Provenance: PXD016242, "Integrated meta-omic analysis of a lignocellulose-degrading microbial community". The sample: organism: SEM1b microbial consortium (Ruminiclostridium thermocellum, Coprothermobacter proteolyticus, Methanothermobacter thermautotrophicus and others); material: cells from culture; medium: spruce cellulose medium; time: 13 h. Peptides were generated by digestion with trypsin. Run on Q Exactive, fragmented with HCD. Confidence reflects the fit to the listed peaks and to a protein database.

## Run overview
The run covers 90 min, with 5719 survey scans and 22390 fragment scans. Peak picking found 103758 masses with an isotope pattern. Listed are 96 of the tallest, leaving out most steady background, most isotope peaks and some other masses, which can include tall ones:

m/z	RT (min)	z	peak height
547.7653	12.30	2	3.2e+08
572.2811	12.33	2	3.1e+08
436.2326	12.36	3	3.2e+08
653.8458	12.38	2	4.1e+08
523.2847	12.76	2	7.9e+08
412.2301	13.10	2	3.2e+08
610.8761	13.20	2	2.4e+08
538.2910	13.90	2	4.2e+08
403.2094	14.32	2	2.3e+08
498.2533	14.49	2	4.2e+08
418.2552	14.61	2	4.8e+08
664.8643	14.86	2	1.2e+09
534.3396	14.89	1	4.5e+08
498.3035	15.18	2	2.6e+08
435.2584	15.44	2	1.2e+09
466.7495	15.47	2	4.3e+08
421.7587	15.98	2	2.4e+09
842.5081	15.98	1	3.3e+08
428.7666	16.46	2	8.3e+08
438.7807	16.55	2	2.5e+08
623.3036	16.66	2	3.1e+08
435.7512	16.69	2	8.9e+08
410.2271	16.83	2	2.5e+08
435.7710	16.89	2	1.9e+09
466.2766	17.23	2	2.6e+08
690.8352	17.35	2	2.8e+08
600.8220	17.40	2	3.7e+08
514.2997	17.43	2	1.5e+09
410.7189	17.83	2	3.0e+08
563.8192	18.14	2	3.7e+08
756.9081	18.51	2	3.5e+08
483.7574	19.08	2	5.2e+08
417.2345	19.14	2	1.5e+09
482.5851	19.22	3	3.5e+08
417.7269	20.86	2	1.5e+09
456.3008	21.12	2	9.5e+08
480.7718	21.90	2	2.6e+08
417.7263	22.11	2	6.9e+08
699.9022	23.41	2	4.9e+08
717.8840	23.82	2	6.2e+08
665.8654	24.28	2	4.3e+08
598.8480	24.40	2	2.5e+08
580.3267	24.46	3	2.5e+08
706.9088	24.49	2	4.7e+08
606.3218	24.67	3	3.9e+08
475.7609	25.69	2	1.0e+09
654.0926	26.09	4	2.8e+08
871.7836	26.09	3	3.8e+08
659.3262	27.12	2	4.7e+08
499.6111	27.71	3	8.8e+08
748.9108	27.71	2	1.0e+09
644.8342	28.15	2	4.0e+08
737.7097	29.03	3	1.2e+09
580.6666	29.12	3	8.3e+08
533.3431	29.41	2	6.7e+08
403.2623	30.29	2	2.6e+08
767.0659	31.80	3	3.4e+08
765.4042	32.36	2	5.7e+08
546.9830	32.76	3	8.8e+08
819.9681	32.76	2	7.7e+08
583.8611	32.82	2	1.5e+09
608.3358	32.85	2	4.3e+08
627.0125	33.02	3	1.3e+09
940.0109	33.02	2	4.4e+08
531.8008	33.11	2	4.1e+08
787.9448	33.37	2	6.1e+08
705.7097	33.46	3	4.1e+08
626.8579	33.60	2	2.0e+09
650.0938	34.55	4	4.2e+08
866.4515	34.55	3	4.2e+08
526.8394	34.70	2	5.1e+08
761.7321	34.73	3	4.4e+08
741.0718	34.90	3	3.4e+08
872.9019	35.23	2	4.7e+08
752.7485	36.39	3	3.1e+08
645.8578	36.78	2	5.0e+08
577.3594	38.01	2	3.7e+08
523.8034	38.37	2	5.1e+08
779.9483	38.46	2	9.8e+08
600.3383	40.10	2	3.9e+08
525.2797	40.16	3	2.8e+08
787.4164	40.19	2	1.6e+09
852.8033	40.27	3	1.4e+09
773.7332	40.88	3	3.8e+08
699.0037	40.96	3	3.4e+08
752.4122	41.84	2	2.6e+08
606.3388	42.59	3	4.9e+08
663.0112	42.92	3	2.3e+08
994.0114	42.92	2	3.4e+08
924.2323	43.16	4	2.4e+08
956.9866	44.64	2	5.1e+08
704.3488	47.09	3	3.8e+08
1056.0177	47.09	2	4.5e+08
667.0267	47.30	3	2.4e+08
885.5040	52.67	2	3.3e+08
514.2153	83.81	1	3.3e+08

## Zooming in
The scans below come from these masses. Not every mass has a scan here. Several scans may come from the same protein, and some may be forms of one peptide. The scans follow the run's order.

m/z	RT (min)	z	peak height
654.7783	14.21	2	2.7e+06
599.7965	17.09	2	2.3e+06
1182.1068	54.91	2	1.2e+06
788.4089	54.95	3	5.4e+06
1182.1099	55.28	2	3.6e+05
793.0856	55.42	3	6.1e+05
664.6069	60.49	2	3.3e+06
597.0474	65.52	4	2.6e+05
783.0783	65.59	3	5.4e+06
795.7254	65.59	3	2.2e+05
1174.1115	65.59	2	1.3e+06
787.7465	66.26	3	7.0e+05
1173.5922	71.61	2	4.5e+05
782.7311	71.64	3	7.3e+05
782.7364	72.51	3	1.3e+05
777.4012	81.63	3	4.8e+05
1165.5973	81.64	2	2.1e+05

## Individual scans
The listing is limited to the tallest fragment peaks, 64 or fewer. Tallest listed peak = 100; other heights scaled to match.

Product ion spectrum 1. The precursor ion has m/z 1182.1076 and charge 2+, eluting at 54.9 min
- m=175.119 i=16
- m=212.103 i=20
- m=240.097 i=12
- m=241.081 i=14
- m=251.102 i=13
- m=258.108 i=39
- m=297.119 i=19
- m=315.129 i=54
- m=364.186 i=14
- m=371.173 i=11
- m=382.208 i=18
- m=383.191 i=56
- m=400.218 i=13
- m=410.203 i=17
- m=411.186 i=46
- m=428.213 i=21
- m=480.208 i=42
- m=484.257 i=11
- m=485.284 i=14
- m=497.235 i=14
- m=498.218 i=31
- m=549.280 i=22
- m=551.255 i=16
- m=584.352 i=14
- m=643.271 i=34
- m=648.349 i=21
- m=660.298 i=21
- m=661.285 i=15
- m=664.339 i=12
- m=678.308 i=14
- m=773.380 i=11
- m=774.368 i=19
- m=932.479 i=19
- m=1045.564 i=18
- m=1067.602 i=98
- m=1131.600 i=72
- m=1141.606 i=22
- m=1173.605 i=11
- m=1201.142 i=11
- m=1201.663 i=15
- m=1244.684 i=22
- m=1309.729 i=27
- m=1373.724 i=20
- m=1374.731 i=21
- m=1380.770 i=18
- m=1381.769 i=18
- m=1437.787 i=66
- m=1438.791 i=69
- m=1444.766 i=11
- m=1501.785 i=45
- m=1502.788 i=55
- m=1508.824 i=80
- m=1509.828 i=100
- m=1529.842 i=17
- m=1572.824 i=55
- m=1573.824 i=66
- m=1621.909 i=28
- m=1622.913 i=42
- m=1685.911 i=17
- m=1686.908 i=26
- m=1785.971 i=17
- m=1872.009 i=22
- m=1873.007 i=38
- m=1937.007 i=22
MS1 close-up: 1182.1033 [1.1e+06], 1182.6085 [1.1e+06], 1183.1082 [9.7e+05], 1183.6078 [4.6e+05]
Fragment matches:
  175.119 y1 +R
  549.280 y4 +NIM(+15.99)
  648.349 y5 +V
  1131.600 y9
  1244.684 y10 +L
  1373.724 y11 +E
  1444.766 y12 +A
  1501.785 y13 +G
  1572.824 y14 +A
  1685.911 y15 +I
  258.108 b2 +QE
  315.129 b3 +G
  428.213 b4 +I
  678.308 b6 +SY
  485.284 y4-CH4SO
  584.352 y5-CH4SO
  1067.602 y9-CH4SO
  1309.729 y11-CH4SO
  1380.770 y12-CH4SO
  1437.787 y13-CH4SO
  1508.824 y14-CH4SO
  1621.909 y15-CH4SO
  1872.009 y17-CH4SO
  240.097 b2-H2O
  241.081 b2-NH3
  297.119 b3-H2O
  410.203 b4-H2O
  411.186 b4-NH3
  497.235 b5-H2O
  498.218 b5-NH3
  660.298 b6-H2O
  661.285 b6-NH3
  773.380 b7-H2O
  774.368 b7-NH3
  400.218 a4
  364.186 ISY internal
  371.173 LPC(+57.02) internal
  484.257 LPC(+57.02)L internal
  1374.731 y11 isotope
  1381.769 y12-CH4SO isotope
  1438.791 y13-CH4SO isotope
  1502.788 y13 isotope
  1509.828 y14-CH4SO isotope
  1573.824 y14 isotope
  1622.913 y15-CH4SO isotope
  1686.908 y15 isotope
  1873.007 y17-CH4SO isotope
Ranked matches: {"QEGISYIAGAELPC(+57.02)LIVNIM(+15.99)R": "confident"}

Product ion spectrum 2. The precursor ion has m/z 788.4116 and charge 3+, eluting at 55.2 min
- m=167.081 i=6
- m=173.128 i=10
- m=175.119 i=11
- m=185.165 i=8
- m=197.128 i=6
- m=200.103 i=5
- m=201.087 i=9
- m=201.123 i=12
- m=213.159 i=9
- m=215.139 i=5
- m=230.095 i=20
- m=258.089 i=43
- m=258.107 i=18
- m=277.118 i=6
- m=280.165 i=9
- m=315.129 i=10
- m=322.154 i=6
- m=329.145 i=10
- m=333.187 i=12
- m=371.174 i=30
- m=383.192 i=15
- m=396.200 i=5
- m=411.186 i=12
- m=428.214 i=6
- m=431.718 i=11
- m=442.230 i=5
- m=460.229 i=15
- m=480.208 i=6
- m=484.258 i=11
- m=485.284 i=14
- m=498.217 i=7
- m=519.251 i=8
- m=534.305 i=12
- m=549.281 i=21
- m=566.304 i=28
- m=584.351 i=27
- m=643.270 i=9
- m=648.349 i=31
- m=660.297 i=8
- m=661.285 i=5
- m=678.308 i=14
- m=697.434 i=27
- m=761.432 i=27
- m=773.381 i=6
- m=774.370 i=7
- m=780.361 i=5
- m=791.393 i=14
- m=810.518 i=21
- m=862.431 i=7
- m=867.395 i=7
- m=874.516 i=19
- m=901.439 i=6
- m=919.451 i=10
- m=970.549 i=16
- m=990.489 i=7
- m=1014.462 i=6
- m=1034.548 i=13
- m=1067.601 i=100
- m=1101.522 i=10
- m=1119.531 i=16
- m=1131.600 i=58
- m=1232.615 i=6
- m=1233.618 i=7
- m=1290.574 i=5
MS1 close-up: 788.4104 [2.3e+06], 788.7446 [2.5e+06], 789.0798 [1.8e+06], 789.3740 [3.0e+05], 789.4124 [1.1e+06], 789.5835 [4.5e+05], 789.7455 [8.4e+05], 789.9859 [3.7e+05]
Same neutral mass as scan 1, at another charge and at about the same time. The peaks in common include scan 1's b2, b3, b4, b6, y1, y4, y5 and y9.
Fragment matches:
  175.119 y1 +R
  322.154 y2 +M(+15.99)
  549.281 y4 +NI
  648.349 y5 +V
  761.432 y6 +I
  874.516 y7 +L
  1034.548 y8 +C(+57.02)
  1131.600 y9 +P
  566.304 y9 2+
  258.107 b2 +QE
  315.129 b3 +G
  428.214 b4 +I
  678.308 b6 +SY
  791.393 b7 +I
  862.431 b8 +A
  919.451 b9 +G
  990.489 b10 +A
  1119.531 b11 +E
  1232.615 b12 +L
  485.284 y4-CH4SO
  584.351 y5-CH4SO
  697.434 y6-CH4SO
  810.518 y7-CH4SO
  970.549 y8-CH4SO
  1067.601 y9-CH4SO
  534.305 y9-CH4SO 2+
  411.186 b4-NH3
  498.217 b5-NH3
  660.297 b6-H2O
  661.285 b6-NH3
  773.381 b7-H2O
  774.370 b7-NH3
  901.439 b9-H2O
  1101.522 b11-H2O
  173.128 IS-CO internal
  185.165 IV-CO internal
  200.103 AGA internal
  201.087 AE internal
  201.123 IS internal
  213.159 IV internal
  230.095 PC(+57.02)-CO internal
  258.089 PC(+57.02) internal
  329.145 AGAE internal
  371.174 LPC(+57.02) internal
  484.258 LPC(+57.02)L internal
  1233.618 b12 isotope
Ranked matches: {"QEGISYIAGAELPC(+57.02)LIVNIM(+15.99)R": "confident"}

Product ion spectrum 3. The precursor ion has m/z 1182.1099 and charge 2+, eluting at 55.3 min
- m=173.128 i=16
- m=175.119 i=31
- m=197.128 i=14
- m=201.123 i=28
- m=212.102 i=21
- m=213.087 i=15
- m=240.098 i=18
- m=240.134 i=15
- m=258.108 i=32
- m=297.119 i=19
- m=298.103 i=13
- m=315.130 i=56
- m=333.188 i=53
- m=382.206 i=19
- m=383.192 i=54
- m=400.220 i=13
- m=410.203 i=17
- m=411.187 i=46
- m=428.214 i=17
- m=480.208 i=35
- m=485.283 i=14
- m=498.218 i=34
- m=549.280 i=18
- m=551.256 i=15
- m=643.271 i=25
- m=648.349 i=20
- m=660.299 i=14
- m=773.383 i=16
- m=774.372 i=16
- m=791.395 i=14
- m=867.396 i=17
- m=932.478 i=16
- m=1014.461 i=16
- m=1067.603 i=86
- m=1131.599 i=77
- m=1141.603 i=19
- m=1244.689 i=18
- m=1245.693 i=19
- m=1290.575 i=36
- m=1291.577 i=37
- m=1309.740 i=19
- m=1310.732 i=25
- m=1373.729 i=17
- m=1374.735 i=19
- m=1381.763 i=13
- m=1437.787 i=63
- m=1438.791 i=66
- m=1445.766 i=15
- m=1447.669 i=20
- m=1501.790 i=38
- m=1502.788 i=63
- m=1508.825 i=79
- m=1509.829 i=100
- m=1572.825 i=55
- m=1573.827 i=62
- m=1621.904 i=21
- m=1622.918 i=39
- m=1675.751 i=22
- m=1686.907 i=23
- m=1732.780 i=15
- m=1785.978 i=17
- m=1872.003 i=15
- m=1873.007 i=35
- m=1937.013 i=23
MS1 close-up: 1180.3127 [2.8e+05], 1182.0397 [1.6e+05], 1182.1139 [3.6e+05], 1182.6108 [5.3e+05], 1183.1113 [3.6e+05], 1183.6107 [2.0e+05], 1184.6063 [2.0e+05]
Same precursor as scan 1 and at about the same time. The peaks in common include that scan's y1, y4, y5, y9, y10, y11, y13 and y14.
Fragment matches:
  175.119 y1 +R
  549.280 y4 +NIM(+15.99)
  648.349 y5 +V
  1131.599 y9
  1244.689 y10 +L
  1373.729 y11 +E
  1501.790 y13 +GA
  1572.825 y14 +A
  258.108 b2 +QE
  315.130 b3 +G
  428.214 b4 +I
  791.395 b7 +SYI
  485.283 y4-CH4SO
  1067.603 y9-CH4SO
  1437.787 y13-CH4SO
  1508.825 y14-CH4SO
  1621.904 y15-CH4SO
  1872.003 y17-CH4SO
  240.098 b2-H2O
  297.119 b3-H2O
  298.103 b3-NH3
  410.203 b4-H2O
  411.187 b4-NH3
  498.218 b5-NH3
  660.299 b6-H2O
  773.383 b7-H2O
  774.372 b7-NH3
  400.220 a4
  1245.693 y10 isotope
  1374.735 y11 isotope
  1438.791 y13-CH4SO isotope
  1502.788 y13 isotope
  1509.829 y14-CH4SO isotope
  1573.827 y14 isotope
  1622.918 y15-CH4SO isotope
Ranked matches: {"QEGISYIAGAELPC(+57.02)LIVNIM(+15.99)R": "confident"}

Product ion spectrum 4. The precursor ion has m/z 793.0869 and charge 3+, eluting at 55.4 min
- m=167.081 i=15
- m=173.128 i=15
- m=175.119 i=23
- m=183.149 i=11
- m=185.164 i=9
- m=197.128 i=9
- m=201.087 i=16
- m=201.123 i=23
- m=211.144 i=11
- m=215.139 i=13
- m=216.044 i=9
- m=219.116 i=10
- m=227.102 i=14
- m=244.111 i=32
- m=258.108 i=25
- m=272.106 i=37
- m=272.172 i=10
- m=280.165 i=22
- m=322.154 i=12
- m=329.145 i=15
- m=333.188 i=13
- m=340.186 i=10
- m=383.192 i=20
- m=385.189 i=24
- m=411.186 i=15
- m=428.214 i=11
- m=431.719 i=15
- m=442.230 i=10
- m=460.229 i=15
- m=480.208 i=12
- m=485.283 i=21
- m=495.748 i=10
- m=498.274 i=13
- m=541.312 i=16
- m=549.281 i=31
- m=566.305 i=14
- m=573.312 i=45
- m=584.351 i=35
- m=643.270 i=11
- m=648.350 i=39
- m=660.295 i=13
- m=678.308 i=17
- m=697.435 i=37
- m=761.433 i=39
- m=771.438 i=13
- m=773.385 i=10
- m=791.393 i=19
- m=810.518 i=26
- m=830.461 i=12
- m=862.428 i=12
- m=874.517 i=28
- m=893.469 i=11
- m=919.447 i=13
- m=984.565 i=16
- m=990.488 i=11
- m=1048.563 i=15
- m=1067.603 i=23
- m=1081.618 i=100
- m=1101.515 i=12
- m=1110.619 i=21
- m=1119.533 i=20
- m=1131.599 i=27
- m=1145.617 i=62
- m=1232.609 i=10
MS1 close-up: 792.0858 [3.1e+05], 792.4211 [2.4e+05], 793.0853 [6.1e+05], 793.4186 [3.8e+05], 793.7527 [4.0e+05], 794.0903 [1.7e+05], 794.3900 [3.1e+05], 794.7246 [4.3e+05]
Relative to scan 2, this peptide measures about 14.03 Da heavier. Recurring here: that scan's b11, b12, y1, y2, y4, y5, y6 and y7. Shifted by that mass, divided by the ion's charge: scan 2's y8 to 1048.563, y9 to 1145.617, y9 2+ to 573.312.
Fragment matches:
  175.119 y1 +R
  322.154 y2 +M(+15.99)
  549.281 y4 +NI
  648.350 y5 +V
  761.433 y6 +I
  874.517 y7 +L
  1048.563 y8 +C(+71.04)
  1145.617 y9 +P
  573.312 y9 2+
  258.108 b2 +QE
  428.214 b4 +GI
  678.308 b6 +SY
  791.393 b7 +I
  862.428 b8 +A
  919.447 b9 +G
  990.488 b10 +A
  1119.533 b11 +E
  1232.609 b12 +L
  485.283 y4-CH4SO
  584.351 y5-CH4SO
  697.435 y6-CH4SO
  810.518 y7-CH4SO
  984.565 y8-CH4SO
  1081.618 y9-CH4SO
  541.312 y9-CH4SO 2+
  411.186 b4-NH3
  660.295 b6-H2O
  773.385 b7-H2O
  1101.515 b11-H2O
  329.145 AGAE internal
  340.186 ELP internal
  385.189 LPC(+71.04) internal
  498.274 LPC(+71.04)L internal
Ranked matches: {"QEGISYIAGAELPC(+71.04)LIVNIM(+15.99)R": "probable"}

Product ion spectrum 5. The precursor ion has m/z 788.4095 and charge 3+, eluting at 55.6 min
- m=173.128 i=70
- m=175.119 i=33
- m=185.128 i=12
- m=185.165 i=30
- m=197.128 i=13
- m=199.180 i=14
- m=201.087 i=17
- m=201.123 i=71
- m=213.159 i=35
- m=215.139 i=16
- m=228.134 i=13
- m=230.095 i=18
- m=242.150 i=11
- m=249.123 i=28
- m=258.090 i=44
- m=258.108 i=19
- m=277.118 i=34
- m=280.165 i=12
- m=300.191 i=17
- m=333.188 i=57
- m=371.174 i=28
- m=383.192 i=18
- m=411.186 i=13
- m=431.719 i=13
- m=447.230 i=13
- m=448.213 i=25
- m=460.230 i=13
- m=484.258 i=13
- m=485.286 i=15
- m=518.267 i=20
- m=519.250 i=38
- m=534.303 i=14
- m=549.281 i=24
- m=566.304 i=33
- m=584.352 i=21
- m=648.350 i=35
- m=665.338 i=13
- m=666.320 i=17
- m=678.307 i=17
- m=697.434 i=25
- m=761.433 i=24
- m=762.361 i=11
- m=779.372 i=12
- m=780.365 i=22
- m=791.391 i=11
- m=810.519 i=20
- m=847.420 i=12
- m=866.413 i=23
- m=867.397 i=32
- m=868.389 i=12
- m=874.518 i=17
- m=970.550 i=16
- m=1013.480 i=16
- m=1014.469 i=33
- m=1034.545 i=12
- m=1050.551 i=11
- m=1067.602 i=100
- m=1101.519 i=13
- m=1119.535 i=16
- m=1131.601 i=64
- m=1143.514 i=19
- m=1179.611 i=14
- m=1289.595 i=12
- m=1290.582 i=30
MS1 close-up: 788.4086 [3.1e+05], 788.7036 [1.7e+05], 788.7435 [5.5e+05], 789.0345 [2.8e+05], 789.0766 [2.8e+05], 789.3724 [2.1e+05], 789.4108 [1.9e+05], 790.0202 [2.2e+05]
Same neutral mass as scan 3, in a different charge state and at about the same time. Recurring here: scan 3's b2, b7, y1, y4, y5 and y9.
Fragment matches:
  175.119 y1 +R
  549.281 y4 +NIM(+15.99)
  648.350 y5 +V
  761.433 y6 +I
  874.518 y7 +L
  1034.545 y8 +C(+57.02)
  1131.601 y9 +P
  566.304 y9 2+
  258.108 b2 +QE
  678.307 b6
  791.391 b7 +I
  1119.535 b11
  485.286 y4-CH4SO
  584.352 y5-CH4SO
  697.434 y6-CH4SO
  810.519 y7-CH4SO
  970.550 y8-CH4SO
  1067.602 y9-CH4SO
  534.303 y9-CH4SO 2+
  411.186 b4-NH3
  1101.519 b11-H2O
  242.150 IAG internal
  371.174 LPC(+57.02) internal
  484.258 LPC(+57.02)L internal
Ranked matches: {"QEGISYIAGAELPC(+57.02)LIVNIM(+15.99)R": "confident"}

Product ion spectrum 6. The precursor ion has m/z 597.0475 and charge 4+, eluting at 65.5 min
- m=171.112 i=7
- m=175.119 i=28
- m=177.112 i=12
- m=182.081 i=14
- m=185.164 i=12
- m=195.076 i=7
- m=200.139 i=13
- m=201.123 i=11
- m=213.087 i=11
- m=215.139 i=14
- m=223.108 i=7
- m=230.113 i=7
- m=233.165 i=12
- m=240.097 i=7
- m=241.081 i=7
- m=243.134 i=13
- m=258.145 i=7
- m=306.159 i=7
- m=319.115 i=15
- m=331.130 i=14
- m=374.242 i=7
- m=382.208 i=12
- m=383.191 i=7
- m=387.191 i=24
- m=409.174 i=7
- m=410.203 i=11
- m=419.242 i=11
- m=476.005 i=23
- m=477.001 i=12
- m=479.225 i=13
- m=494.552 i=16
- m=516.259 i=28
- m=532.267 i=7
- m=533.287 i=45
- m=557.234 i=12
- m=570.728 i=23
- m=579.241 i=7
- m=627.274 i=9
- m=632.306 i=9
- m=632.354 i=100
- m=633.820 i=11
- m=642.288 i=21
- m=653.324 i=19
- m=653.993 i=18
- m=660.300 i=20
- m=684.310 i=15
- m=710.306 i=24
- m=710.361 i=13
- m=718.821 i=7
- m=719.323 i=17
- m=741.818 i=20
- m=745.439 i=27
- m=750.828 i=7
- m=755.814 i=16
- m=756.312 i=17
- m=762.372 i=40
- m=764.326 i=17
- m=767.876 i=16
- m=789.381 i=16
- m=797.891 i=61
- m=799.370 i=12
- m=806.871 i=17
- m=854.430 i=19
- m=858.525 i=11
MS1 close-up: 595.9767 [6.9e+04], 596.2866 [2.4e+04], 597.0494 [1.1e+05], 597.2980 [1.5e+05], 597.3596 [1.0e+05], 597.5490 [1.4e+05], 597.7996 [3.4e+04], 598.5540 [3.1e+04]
Fragment matches:
  175.119 y1 +R
  306.159 y2 +M
  419.242 y3 +I
  533.287 y4 +N
  632.354 y5 +V
  745.439 y6 +I
  858.525 y7 +L
  762.372 y13 2+
  797.891 y14 2+ +A
  854.430 y15 2+ +I
  516.259 y4-NH3
  789.381 y14-NH3 2+
  240.097 b2-H2O
  241.081 b2-NH3
  410.203 b4-H2O
  660.300 b6-H2O
  230.113 a2
  171.112 GI internal
  201.123 IS internal
  258.145 GIS internal
Ranked matches: {"QEGISYIAGAELPC(+57.02)LIVNIMR with a calcium ion in place of two protons (+37.947 Da) (unlocalised)": "probable"}

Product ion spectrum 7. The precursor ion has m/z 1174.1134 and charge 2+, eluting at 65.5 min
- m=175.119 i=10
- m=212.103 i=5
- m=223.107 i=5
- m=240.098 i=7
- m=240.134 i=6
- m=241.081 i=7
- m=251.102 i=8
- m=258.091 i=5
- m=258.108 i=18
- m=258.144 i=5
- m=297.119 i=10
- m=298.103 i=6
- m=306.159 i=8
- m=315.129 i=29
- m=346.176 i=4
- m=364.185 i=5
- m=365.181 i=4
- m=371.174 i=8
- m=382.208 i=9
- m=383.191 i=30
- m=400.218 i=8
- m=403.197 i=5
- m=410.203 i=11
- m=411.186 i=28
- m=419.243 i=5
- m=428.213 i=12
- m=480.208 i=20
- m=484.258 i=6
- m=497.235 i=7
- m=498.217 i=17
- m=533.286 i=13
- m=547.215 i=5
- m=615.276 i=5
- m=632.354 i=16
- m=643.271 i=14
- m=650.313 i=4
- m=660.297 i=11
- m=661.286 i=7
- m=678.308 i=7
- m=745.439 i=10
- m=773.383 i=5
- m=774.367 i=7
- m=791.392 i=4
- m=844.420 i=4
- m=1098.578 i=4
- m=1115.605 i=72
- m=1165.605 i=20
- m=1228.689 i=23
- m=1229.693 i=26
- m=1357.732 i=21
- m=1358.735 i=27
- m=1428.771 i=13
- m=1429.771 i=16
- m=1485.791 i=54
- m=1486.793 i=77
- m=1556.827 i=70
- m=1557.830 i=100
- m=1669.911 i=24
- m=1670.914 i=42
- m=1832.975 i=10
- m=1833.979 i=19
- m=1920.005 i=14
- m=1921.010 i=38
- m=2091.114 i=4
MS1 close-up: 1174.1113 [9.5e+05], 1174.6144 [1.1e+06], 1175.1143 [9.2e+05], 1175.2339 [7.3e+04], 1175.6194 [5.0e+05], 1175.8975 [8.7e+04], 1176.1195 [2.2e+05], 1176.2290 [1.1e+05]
Compared with scan 1, this peptide measures about 15.99 Da lighter. The peaks in common include scan 1's b2, b3, b4, b6 and y1. Shifted by that mass: scan 1's y4 to 533.286, y5 to 632.354, y9 to 1115.605, y10 to 1228.689, y11 to 1357.732.
Fragment matches:
  175.119 y1 +R
  306.159 y2 +M
  419.243 y3 +I
  533.286 y4 +N
  632.354 y5 +V
  745.439 y6 +I
  1115.605 y9 +PC(+57.02)L
  1228.689 y10 +L
  1357.732 y11 +E
  1428.771 y12 +A
  1485.791 y13 +G
  1556.827 y14 +A
  1669.911 y15 +I
  1832.975 y16 +Y
  1920.005 y17 +S
  258.108 b2 +QE
  315.129 b3 +G
  428.213 b4 +I
  678.308 b6 +SY
  791.392 b7 +I
  1098.578 y9-NH3
  240.098 b2-H2O
  241.081 b2-NH3
  297.119 b3-H2O
  298.103 b3-NH3
  410.203 b4-H2O
  411.186 b4-NH3
  497.235 b5-H2O
  498.217 b5-NH3
  660.297 b6-H2O
  661.286 b6-NH3
  773.383 b7-H2O
  774.367 b7-NH3
  844.420 b8-H2O
  400.218 a4
  650.313 a6
  1165.605 parent-NH3 2+
  223.107 SY-CO internal
  240.134 GIS-H2O internal
  251.102 SY internal
  258.091 PC(+57.02) internal
  258.144 GIS internal
  346.176 ISY-H2O internal
  364.185 ISY internal
  371.174 LPC(+57.02) internal
  484.258 LPC(+57.02)L internal
  1229.693 y10 isotope
  1358.735 y11 isotope
  1429.771 y12 isotope
  1486.793 y13 isotope
  1557.830 y14 isotope
  1670.914 y15 isotope
  1833.979 y16 isotope
Ranked matches: {"QEGISYIAGAELPC(+57.02)LIVNIMR": "confident"}

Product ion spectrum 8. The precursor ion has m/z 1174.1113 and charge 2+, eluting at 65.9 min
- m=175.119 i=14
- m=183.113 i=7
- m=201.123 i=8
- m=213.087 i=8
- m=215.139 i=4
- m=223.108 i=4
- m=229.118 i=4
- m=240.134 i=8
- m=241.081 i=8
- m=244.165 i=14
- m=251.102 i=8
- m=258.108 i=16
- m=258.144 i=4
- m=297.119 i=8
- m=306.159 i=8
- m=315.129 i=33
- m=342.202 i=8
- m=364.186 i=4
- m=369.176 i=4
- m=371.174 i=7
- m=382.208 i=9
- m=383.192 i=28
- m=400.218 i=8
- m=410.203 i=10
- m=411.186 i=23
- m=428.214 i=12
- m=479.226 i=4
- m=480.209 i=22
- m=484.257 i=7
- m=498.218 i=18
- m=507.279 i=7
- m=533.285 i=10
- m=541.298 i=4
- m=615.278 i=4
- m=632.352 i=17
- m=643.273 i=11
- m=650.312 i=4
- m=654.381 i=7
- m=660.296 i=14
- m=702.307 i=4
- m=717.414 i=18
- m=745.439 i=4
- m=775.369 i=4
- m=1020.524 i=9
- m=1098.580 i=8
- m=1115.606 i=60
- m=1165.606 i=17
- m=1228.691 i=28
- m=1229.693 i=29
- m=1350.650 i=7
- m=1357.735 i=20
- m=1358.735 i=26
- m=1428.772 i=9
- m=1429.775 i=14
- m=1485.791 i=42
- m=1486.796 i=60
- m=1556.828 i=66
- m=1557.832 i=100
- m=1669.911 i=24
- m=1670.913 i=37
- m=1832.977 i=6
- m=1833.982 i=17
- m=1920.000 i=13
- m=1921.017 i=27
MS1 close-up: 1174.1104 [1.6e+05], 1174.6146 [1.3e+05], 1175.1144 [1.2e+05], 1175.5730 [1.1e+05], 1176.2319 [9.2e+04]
Same precursor as scan 7 and at about the same time. Shared peaks include scan 7's y10, y11, y12, y13, y14, y15, y16 and y17.
Fragment matches:
  175.119 y1 +R
  306.159 y2 +M
  533.285 y4 +NI
  632.352 y5 +V
  745.439 y6 +I
  1115.606 y9 +PC(+57.02)L
  1228.691 y10 +L
  1357.735 y11 +E
  1428.772 y12 +A
  1485.791 y13 +G
  1556.828 y14 +A
  1669.911 y15 +I
  1832.977 y16 +Y
  1920.000 y17 +S
  258.108 b2 +QE
  315.129 b3 +G
  428.214 b4 +I
  1098.580 y9-NH3
  241.081 b2-NH3
  297.119 b3-H2O
  410.203 b4-H2O
  411.186 b4-NH3
  498.218 b5-NH3
  660.296 b6-H2O
  400.218 a4
  1165.606 parent-NH3 2+
  183.113 IS-H2O internal
  201.123 IS internal
  223.108 SY-CO internal
  240.134 GIS-H2O internal
  251.102 SY internal
  258.144 GIS internal
  364.186 ISY internal
  371.174 LPC(+57.02) internal
  484.257 LPC(+57.02)L internal
  1229.693 y10 isotope
  1358.735 y11 isotope
  1429.775 y12 isotope
  1486.796 y13 isotope
  1557.832 y14 isotope
  1670.913 y15 isotope
  1921.017 y17 isotope
Ranked matches: {"QEGISYIAGAELPC(+57.02)LIVNIMR": "confident"}

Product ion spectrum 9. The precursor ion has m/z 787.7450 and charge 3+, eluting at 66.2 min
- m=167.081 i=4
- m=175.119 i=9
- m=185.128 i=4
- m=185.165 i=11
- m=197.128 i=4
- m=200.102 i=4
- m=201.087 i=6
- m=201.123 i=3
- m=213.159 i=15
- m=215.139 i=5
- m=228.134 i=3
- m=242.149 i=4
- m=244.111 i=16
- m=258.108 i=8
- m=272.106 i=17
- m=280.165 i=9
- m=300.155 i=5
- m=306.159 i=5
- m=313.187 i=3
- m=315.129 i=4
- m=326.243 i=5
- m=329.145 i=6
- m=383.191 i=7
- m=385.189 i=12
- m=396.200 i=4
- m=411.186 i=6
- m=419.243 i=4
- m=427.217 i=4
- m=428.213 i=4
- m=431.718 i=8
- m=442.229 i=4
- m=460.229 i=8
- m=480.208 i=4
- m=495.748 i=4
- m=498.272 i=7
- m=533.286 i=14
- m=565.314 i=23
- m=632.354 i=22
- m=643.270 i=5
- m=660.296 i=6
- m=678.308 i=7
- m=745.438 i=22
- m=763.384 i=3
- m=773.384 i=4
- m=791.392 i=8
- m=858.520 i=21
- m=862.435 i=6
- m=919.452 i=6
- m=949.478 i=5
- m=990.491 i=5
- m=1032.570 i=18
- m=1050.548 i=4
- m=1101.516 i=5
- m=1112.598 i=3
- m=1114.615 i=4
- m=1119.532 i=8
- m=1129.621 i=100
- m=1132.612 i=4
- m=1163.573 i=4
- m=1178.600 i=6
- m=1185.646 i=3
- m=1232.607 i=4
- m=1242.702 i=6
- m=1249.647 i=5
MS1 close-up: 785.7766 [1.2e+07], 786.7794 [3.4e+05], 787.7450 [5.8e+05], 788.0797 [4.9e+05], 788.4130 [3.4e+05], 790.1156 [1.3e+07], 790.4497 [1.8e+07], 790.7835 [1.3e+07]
Compared with scan 7, this peptide measures about 14.00 Da heavier. The peaks in common include scan 7's b6, b7, y1, y2, y3, y4, y5 and y6. Shifted by that mass: that scan's y9 to 1129.621, y10 to 1242.702.
Fragment matches:
  175.119 y1 +R
  306.159 y2 +M
  419.243 y3 +I
  533.286 y4 +N
  632.354 y5 +V
  745.438 y6 +I
  858.520 y7 +L
  1032.570 y8 +C(+71.04)
  1129.621 y9 +P
  565.314 y9 2+
  1242.702 y10 +L
  258.108 b2 +QE
  315.129 b3 +G
  428.213 b4 +I
  678.308 b6 +SY
  791.392 b7 +I
  862.435 b8 +A
  919.452 b9 +G
  990.491 b10 +A
  1119.532 b11 +E
  1232.607 b12 +L
  1112.598 y9-NH3
  411.186 b4-NH3
  660.296 b6-H2O
  773.384 b7-H2O
  1101.516 b11-H2O
  185.128 IA internal
  185.165 IV-CO internal
  200.102 AGA internal
  201.087 AE internal
  201.123 IS internal
  213.159 IV internal
  228.134 NI internal
  242.149 IAG internal
  244.111 PC(+71.04)-CO internal
  272.106 PC(+71.04) internal
  300.155 EGI internal
  313.187 IAGA internal
  326.243 LIV internal
  329.145 AGAE internal
  385.189 LPC(+71.04) internal
  498.272 LPC(+71.04)L internal
Ranked matches: {"QEGISYIAGAELPC(+71.04)LIVNIMR": "probable"}

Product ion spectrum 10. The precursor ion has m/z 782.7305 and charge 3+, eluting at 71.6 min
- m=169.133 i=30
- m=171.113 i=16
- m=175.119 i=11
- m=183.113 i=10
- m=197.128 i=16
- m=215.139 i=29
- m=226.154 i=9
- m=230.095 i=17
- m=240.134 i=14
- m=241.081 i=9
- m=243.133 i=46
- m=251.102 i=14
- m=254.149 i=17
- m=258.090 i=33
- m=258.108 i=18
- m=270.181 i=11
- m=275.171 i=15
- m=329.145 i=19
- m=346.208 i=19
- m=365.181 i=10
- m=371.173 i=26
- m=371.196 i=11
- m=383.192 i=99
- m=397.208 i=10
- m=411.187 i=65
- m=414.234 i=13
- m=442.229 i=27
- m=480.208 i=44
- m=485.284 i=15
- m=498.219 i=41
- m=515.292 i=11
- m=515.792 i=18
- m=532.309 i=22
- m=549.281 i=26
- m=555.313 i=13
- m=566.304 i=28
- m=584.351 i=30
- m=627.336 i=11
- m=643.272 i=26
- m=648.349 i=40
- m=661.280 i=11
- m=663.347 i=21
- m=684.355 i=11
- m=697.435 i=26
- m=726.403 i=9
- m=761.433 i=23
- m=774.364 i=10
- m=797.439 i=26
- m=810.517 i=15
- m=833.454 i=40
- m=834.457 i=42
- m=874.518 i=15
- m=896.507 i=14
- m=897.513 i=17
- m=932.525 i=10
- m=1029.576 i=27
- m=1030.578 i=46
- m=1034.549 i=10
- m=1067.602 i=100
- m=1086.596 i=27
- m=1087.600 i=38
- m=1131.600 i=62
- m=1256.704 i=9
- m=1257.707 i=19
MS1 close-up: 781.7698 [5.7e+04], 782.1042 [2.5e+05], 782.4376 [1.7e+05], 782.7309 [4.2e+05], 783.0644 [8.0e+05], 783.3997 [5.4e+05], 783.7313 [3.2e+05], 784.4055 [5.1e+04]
Against scan 1, this peptide measures about 17.03 Da lighter. Shared peaks include that scan's y1, y4, y5 and y9. Moved by the same mass: scan 1's b2 to 241.081, b4 to 411.187, b6 to 661.280.
Fragment matches:
  175.119 y1 +R
  549.281 y4 +NIM(+15.99)
  648.349 y5 +V
  761.433 y6 +I
  874.518 y7 +L
  1034.549 y8 +C(+57.02)
  1131.600 y9 +P
  566.304 y9 2+
  241.081 b2 +(-17.03)-QE
  411.187 b4 +GI
  498.219 b5 +S
  661.280 b6 +Y
  774.364 b7 +I
  485.284 y4-CH4SO
  584.351 y5-CH4SO
  697.435 y6-CH4SO
  810.517 y7-CH4SO
  1067.602 y9-CH4SO
  834.457 y15-H2O 2+
  480.208 b5-H2O
  643.272 b6-H2O
  383.192 a4
  258.108 GAE internal
  329.145 AGAE internal
  371.173 LPC(+57.02) internal
Ranked matches: {"(-17.03)-QEGISYIAGAELPC(+57.02)LIVNIM(+15.99)R": "confident"}

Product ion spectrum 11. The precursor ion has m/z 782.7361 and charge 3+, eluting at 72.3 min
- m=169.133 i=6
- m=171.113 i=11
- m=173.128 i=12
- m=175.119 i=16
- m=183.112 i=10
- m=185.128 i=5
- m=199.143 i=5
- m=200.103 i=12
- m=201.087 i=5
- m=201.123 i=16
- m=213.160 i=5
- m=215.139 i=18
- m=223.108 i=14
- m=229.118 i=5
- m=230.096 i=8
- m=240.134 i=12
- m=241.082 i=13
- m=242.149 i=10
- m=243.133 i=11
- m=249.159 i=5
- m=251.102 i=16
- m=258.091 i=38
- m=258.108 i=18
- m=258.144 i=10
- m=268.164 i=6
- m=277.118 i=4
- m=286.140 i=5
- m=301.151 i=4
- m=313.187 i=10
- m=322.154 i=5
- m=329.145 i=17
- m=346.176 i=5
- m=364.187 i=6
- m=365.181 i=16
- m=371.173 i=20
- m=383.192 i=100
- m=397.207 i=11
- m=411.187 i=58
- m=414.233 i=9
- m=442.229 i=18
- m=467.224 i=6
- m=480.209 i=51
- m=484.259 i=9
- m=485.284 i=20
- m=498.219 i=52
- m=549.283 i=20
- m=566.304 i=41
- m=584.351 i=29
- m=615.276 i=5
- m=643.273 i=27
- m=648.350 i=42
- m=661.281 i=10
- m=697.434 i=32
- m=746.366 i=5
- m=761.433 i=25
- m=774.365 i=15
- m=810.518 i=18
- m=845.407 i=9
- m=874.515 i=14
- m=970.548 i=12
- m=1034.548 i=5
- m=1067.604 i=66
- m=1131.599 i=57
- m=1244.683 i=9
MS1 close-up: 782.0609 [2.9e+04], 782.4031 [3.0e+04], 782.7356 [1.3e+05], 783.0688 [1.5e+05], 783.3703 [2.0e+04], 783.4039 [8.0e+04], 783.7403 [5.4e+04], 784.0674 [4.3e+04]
Same precursor as scan 10. Shared peaks include scan 10's y1, y4, y5, y6, y7, y8, y9 and y9 2+.
Fragment matches:
  175.119 y1 +R
  322.154 y2 +M(+15.99)
  549.283 y4 +NI
  648.350 y5 +V
  761.433 y6 +I
  874.515 y7 +L
  1034.548 y8 +C(+57.02)
  1131.599 y9 +P
  566.304 y9 2+
  1244.683 y10 +L
  241.082 b2 +(-17.03)-QE
  411.187 b4 +GI
  498.219 b5 +S
  661.281 b6 +Y
  774.365 b7 +I
  845.407 b8 +A
  485.284 y4-CH4SO
  584.351 y5-CH4SO
  697.434 y6-CH4SO
  810.518 y7-CH4SO
  970.548 y8-CH4SO
  1067.604 y9-CH4SO
  480.209 b5-H2O
  643.273 b6-H2O
  383.192 a4
  746.366 a7
  171.113 GI internal
  173.128 IS-CO internal
  183.112 IS-H2O internal
  185.128 IA internal
  200.103 AGA internal
  201.087 AE internal
  201.123 IS internal
  213.160 IV internal
  215.139 EL-CO internal
  223.108 SY-CO internal
  230.096 PC(+57.02)-CO internal
  240.134 GIS-H2O internal
  242.149 IAG internal
  243.133 EL internal
  251.102 SY internal
  258.091 PC(+57.02) internal
  258.108 GAE internal
  258.144 GIS internal
  313.187 IAGA internal
  329.145 AGAE internal
  346.176 ISY-H2O internal
  364.187 ISY internal
  371.173 LPC(+57.02) internal
  484.259 LPC(+57.02)L internal
Ranked matches: {"(-17.03)-QEGISYIAGAELPC(+57.02)LIVNIM(+15.99)R": "confident"}

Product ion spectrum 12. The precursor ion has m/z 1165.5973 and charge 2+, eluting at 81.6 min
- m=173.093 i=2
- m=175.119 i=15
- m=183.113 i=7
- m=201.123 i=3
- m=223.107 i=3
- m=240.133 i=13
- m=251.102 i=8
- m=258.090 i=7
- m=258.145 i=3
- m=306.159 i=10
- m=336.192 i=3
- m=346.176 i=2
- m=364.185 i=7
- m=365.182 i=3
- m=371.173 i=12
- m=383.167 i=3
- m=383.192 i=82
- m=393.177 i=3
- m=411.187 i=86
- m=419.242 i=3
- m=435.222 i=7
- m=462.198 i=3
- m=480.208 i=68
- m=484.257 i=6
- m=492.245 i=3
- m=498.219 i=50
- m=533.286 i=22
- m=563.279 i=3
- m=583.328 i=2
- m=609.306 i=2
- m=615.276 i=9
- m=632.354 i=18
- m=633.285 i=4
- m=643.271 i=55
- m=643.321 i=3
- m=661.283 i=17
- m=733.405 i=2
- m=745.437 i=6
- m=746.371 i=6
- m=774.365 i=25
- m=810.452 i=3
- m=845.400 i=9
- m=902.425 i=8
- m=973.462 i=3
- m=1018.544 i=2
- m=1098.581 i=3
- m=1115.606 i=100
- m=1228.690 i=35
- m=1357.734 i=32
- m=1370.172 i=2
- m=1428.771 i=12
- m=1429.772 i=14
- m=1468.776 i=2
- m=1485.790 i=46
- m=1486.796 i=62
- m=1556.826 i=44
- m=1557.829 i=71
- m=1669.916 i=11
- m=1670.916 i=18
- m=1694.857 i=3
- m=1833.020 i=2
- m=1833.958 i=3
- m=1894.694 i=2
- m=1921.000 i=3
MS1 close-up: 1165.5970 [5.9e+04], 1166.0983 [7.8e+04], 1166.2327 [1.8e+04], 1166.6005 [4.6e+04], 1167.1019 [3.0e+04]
Compared with scan 10, this peptide measures about 15.99 Da lighter. Shared peaks include that scan's b4, b5, b6, b7 and y1. Moved by the same mass: scan 10's y4 to 533.286, y5 to 632.354, y6 to 745.437, y8 to 1018.544, y9 to 1115.606.
Fragment matches:
  175.119 y1 +R
  306.159 y2 +M
  419.242 y3 +I
  533.286 y4 +N
  632.354 y5 +V
  745.437 y6 +I
  1018.544 y8 +C(+57.02)L
  1115.606 y9 +P
  1228.690 y10 +L
  1357.734 y11 +E
  1428.771 y12 +A
  1485.790 y13 +G
  1556.826 y14 +A
  1669.916 y15 +I
  411.187 b4
  498.219 b5 +S
  661.283 b6 +Y
  774.365 b7 +I
  845.400 b8 +A
  902.425 b9 +G
  973.462 b10 +A
  1098.581 y9-NH3
  1468.776 y13-NH3
  393.177 b4-H2O
  480.208 b5-H2O
  643.271 b6-H2O
  383.192 a4
  633.285 a6
  746.371 a7
  183.113 IS-H2O internal
  201.123 IS internal
  223.107 SY-CO internal
  240.133 GIS-H2O internal
  251.102 SY internal
  258.090 PC(+57.02) internal
  258.145 GIS internal
  346.176 ISY-H2O internal
  364.185 ISY internal
  371.173 LPC(+57.02) internal
  435.222 SYIA internal
  484.257 LPC(+57.02)L internal
  583.328 PC(+57.02)LIV internal
  1429.772 y12 isotope
  1486.796 y13 isotope
  1557.829 y14 isotope
  1670.916 y15 isotope
Ranked matches: {"(-17.03)-QEGISYIAGAELPC(+57.02)LIVNIMR": "confident"}

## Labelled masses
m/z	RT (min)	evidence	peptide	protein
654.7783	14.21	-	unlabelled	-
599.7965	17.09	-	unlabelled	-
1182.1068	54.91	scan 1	QEGISYIAGAELPC(+57.02)LIVNIM(+15.99)R	2-oxoglutarate ferredoxin oxidoreductase subunit alpha (A0A1H2VD18)
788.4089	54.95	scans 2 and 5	QEGISYIAGAELPC(+57.02)LIVNIM(+15.99)R	2-oxoglutarate ferredoxin oxidoreductase subunit alpha (A0A1H2VD18)
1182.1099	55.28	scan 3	QEGISYIAGAELPC(+57.02)LIVNIM(+15.99)R	2-oxoglutarate ferredoxin oxidoreductase subunit alpha (A0A1H2VD18)
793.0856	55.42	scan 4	QEGISYIAGAELPC(+71.04)LIVNIM(+15.99)R	2-oxoglutarate ferredoxin oxidoreductase subunit alpha (A0A1H2VD18)
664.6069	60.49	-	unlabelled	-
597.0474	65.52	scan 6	QEGISYIAGAELPC(+57.02)LIVNIMR, carrying a calcium ion in place of two protons (+37.947 Da) at an undetermined site	2-oxoglutarate ferredoxin oxidoreductase subunit alpha (A0A1H2VD18)
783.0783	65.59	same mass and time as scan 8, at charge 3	QEGISYIAGAELPC(+57.02)LIVNIMR	2-oxoglutarate ferredoxin oxidoreductase subunit alpha (A0A1H2VD18)
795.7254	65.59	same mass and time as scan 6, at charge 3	QEGISYIAGAELPC(+57.02)LIVNIMR + a calcium ion in place of two protons (+37.947 Da) (site open)	2-oxoglutarate ferredoxin oxidoreductase subunit alpha (A0A1H2VD18)
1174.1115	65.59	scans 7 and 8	QEGISYIAGAELPC(+57.02)LIVNIMR	2-oxoglutarate ferredoxin oxidoreductase subunit alpha (A0A1H2VD18)
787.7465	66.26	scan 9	QEGISYIAGAELPC(+71.04)LIVNIMR	2-oxoglutarate ferredoxin oxidoreductase subunit alpha (A0A1H2VD18)
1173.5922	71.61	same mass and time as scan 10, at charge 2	(-17.03)-QEGISYIAGAELPC(+57.02)LIVNIM(+15.99)R	2-oxoglutarate ferredoxin oxidoreductase subunit alpha (A0A1H2VD18)
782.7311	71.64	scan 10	(-17.03)-QEGISYIAGAELPC(+57.02)LIVNIM(+15.99)R	2-oxoglutarate ferredoxin oxidoreductase subunit alpha (A0A1H2VD18)
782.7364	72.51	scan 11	(-17.03)-QEGISYIAGAELPC(+57.02)LIVNIM(+15.99)R	2-oxoglutarate ferredoxin oxidoreductase subunit alpha (A0A1H2VD18)
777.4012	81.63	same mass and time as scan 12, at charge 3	(-17.03)-QEGISYIAGAELPC(+57.02)LIVNIMR	2-oxoglutarate ferredoxin oxidoreductase subunit alpha (A0A1H2VD18)
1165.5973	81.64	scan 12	(-17.03)-QEGISYIAGAELPC(+57.02)LIVNIMR	2-oxoglutarate ferredoxin oxidoreductase subunit alpha (A0A1H2VD18)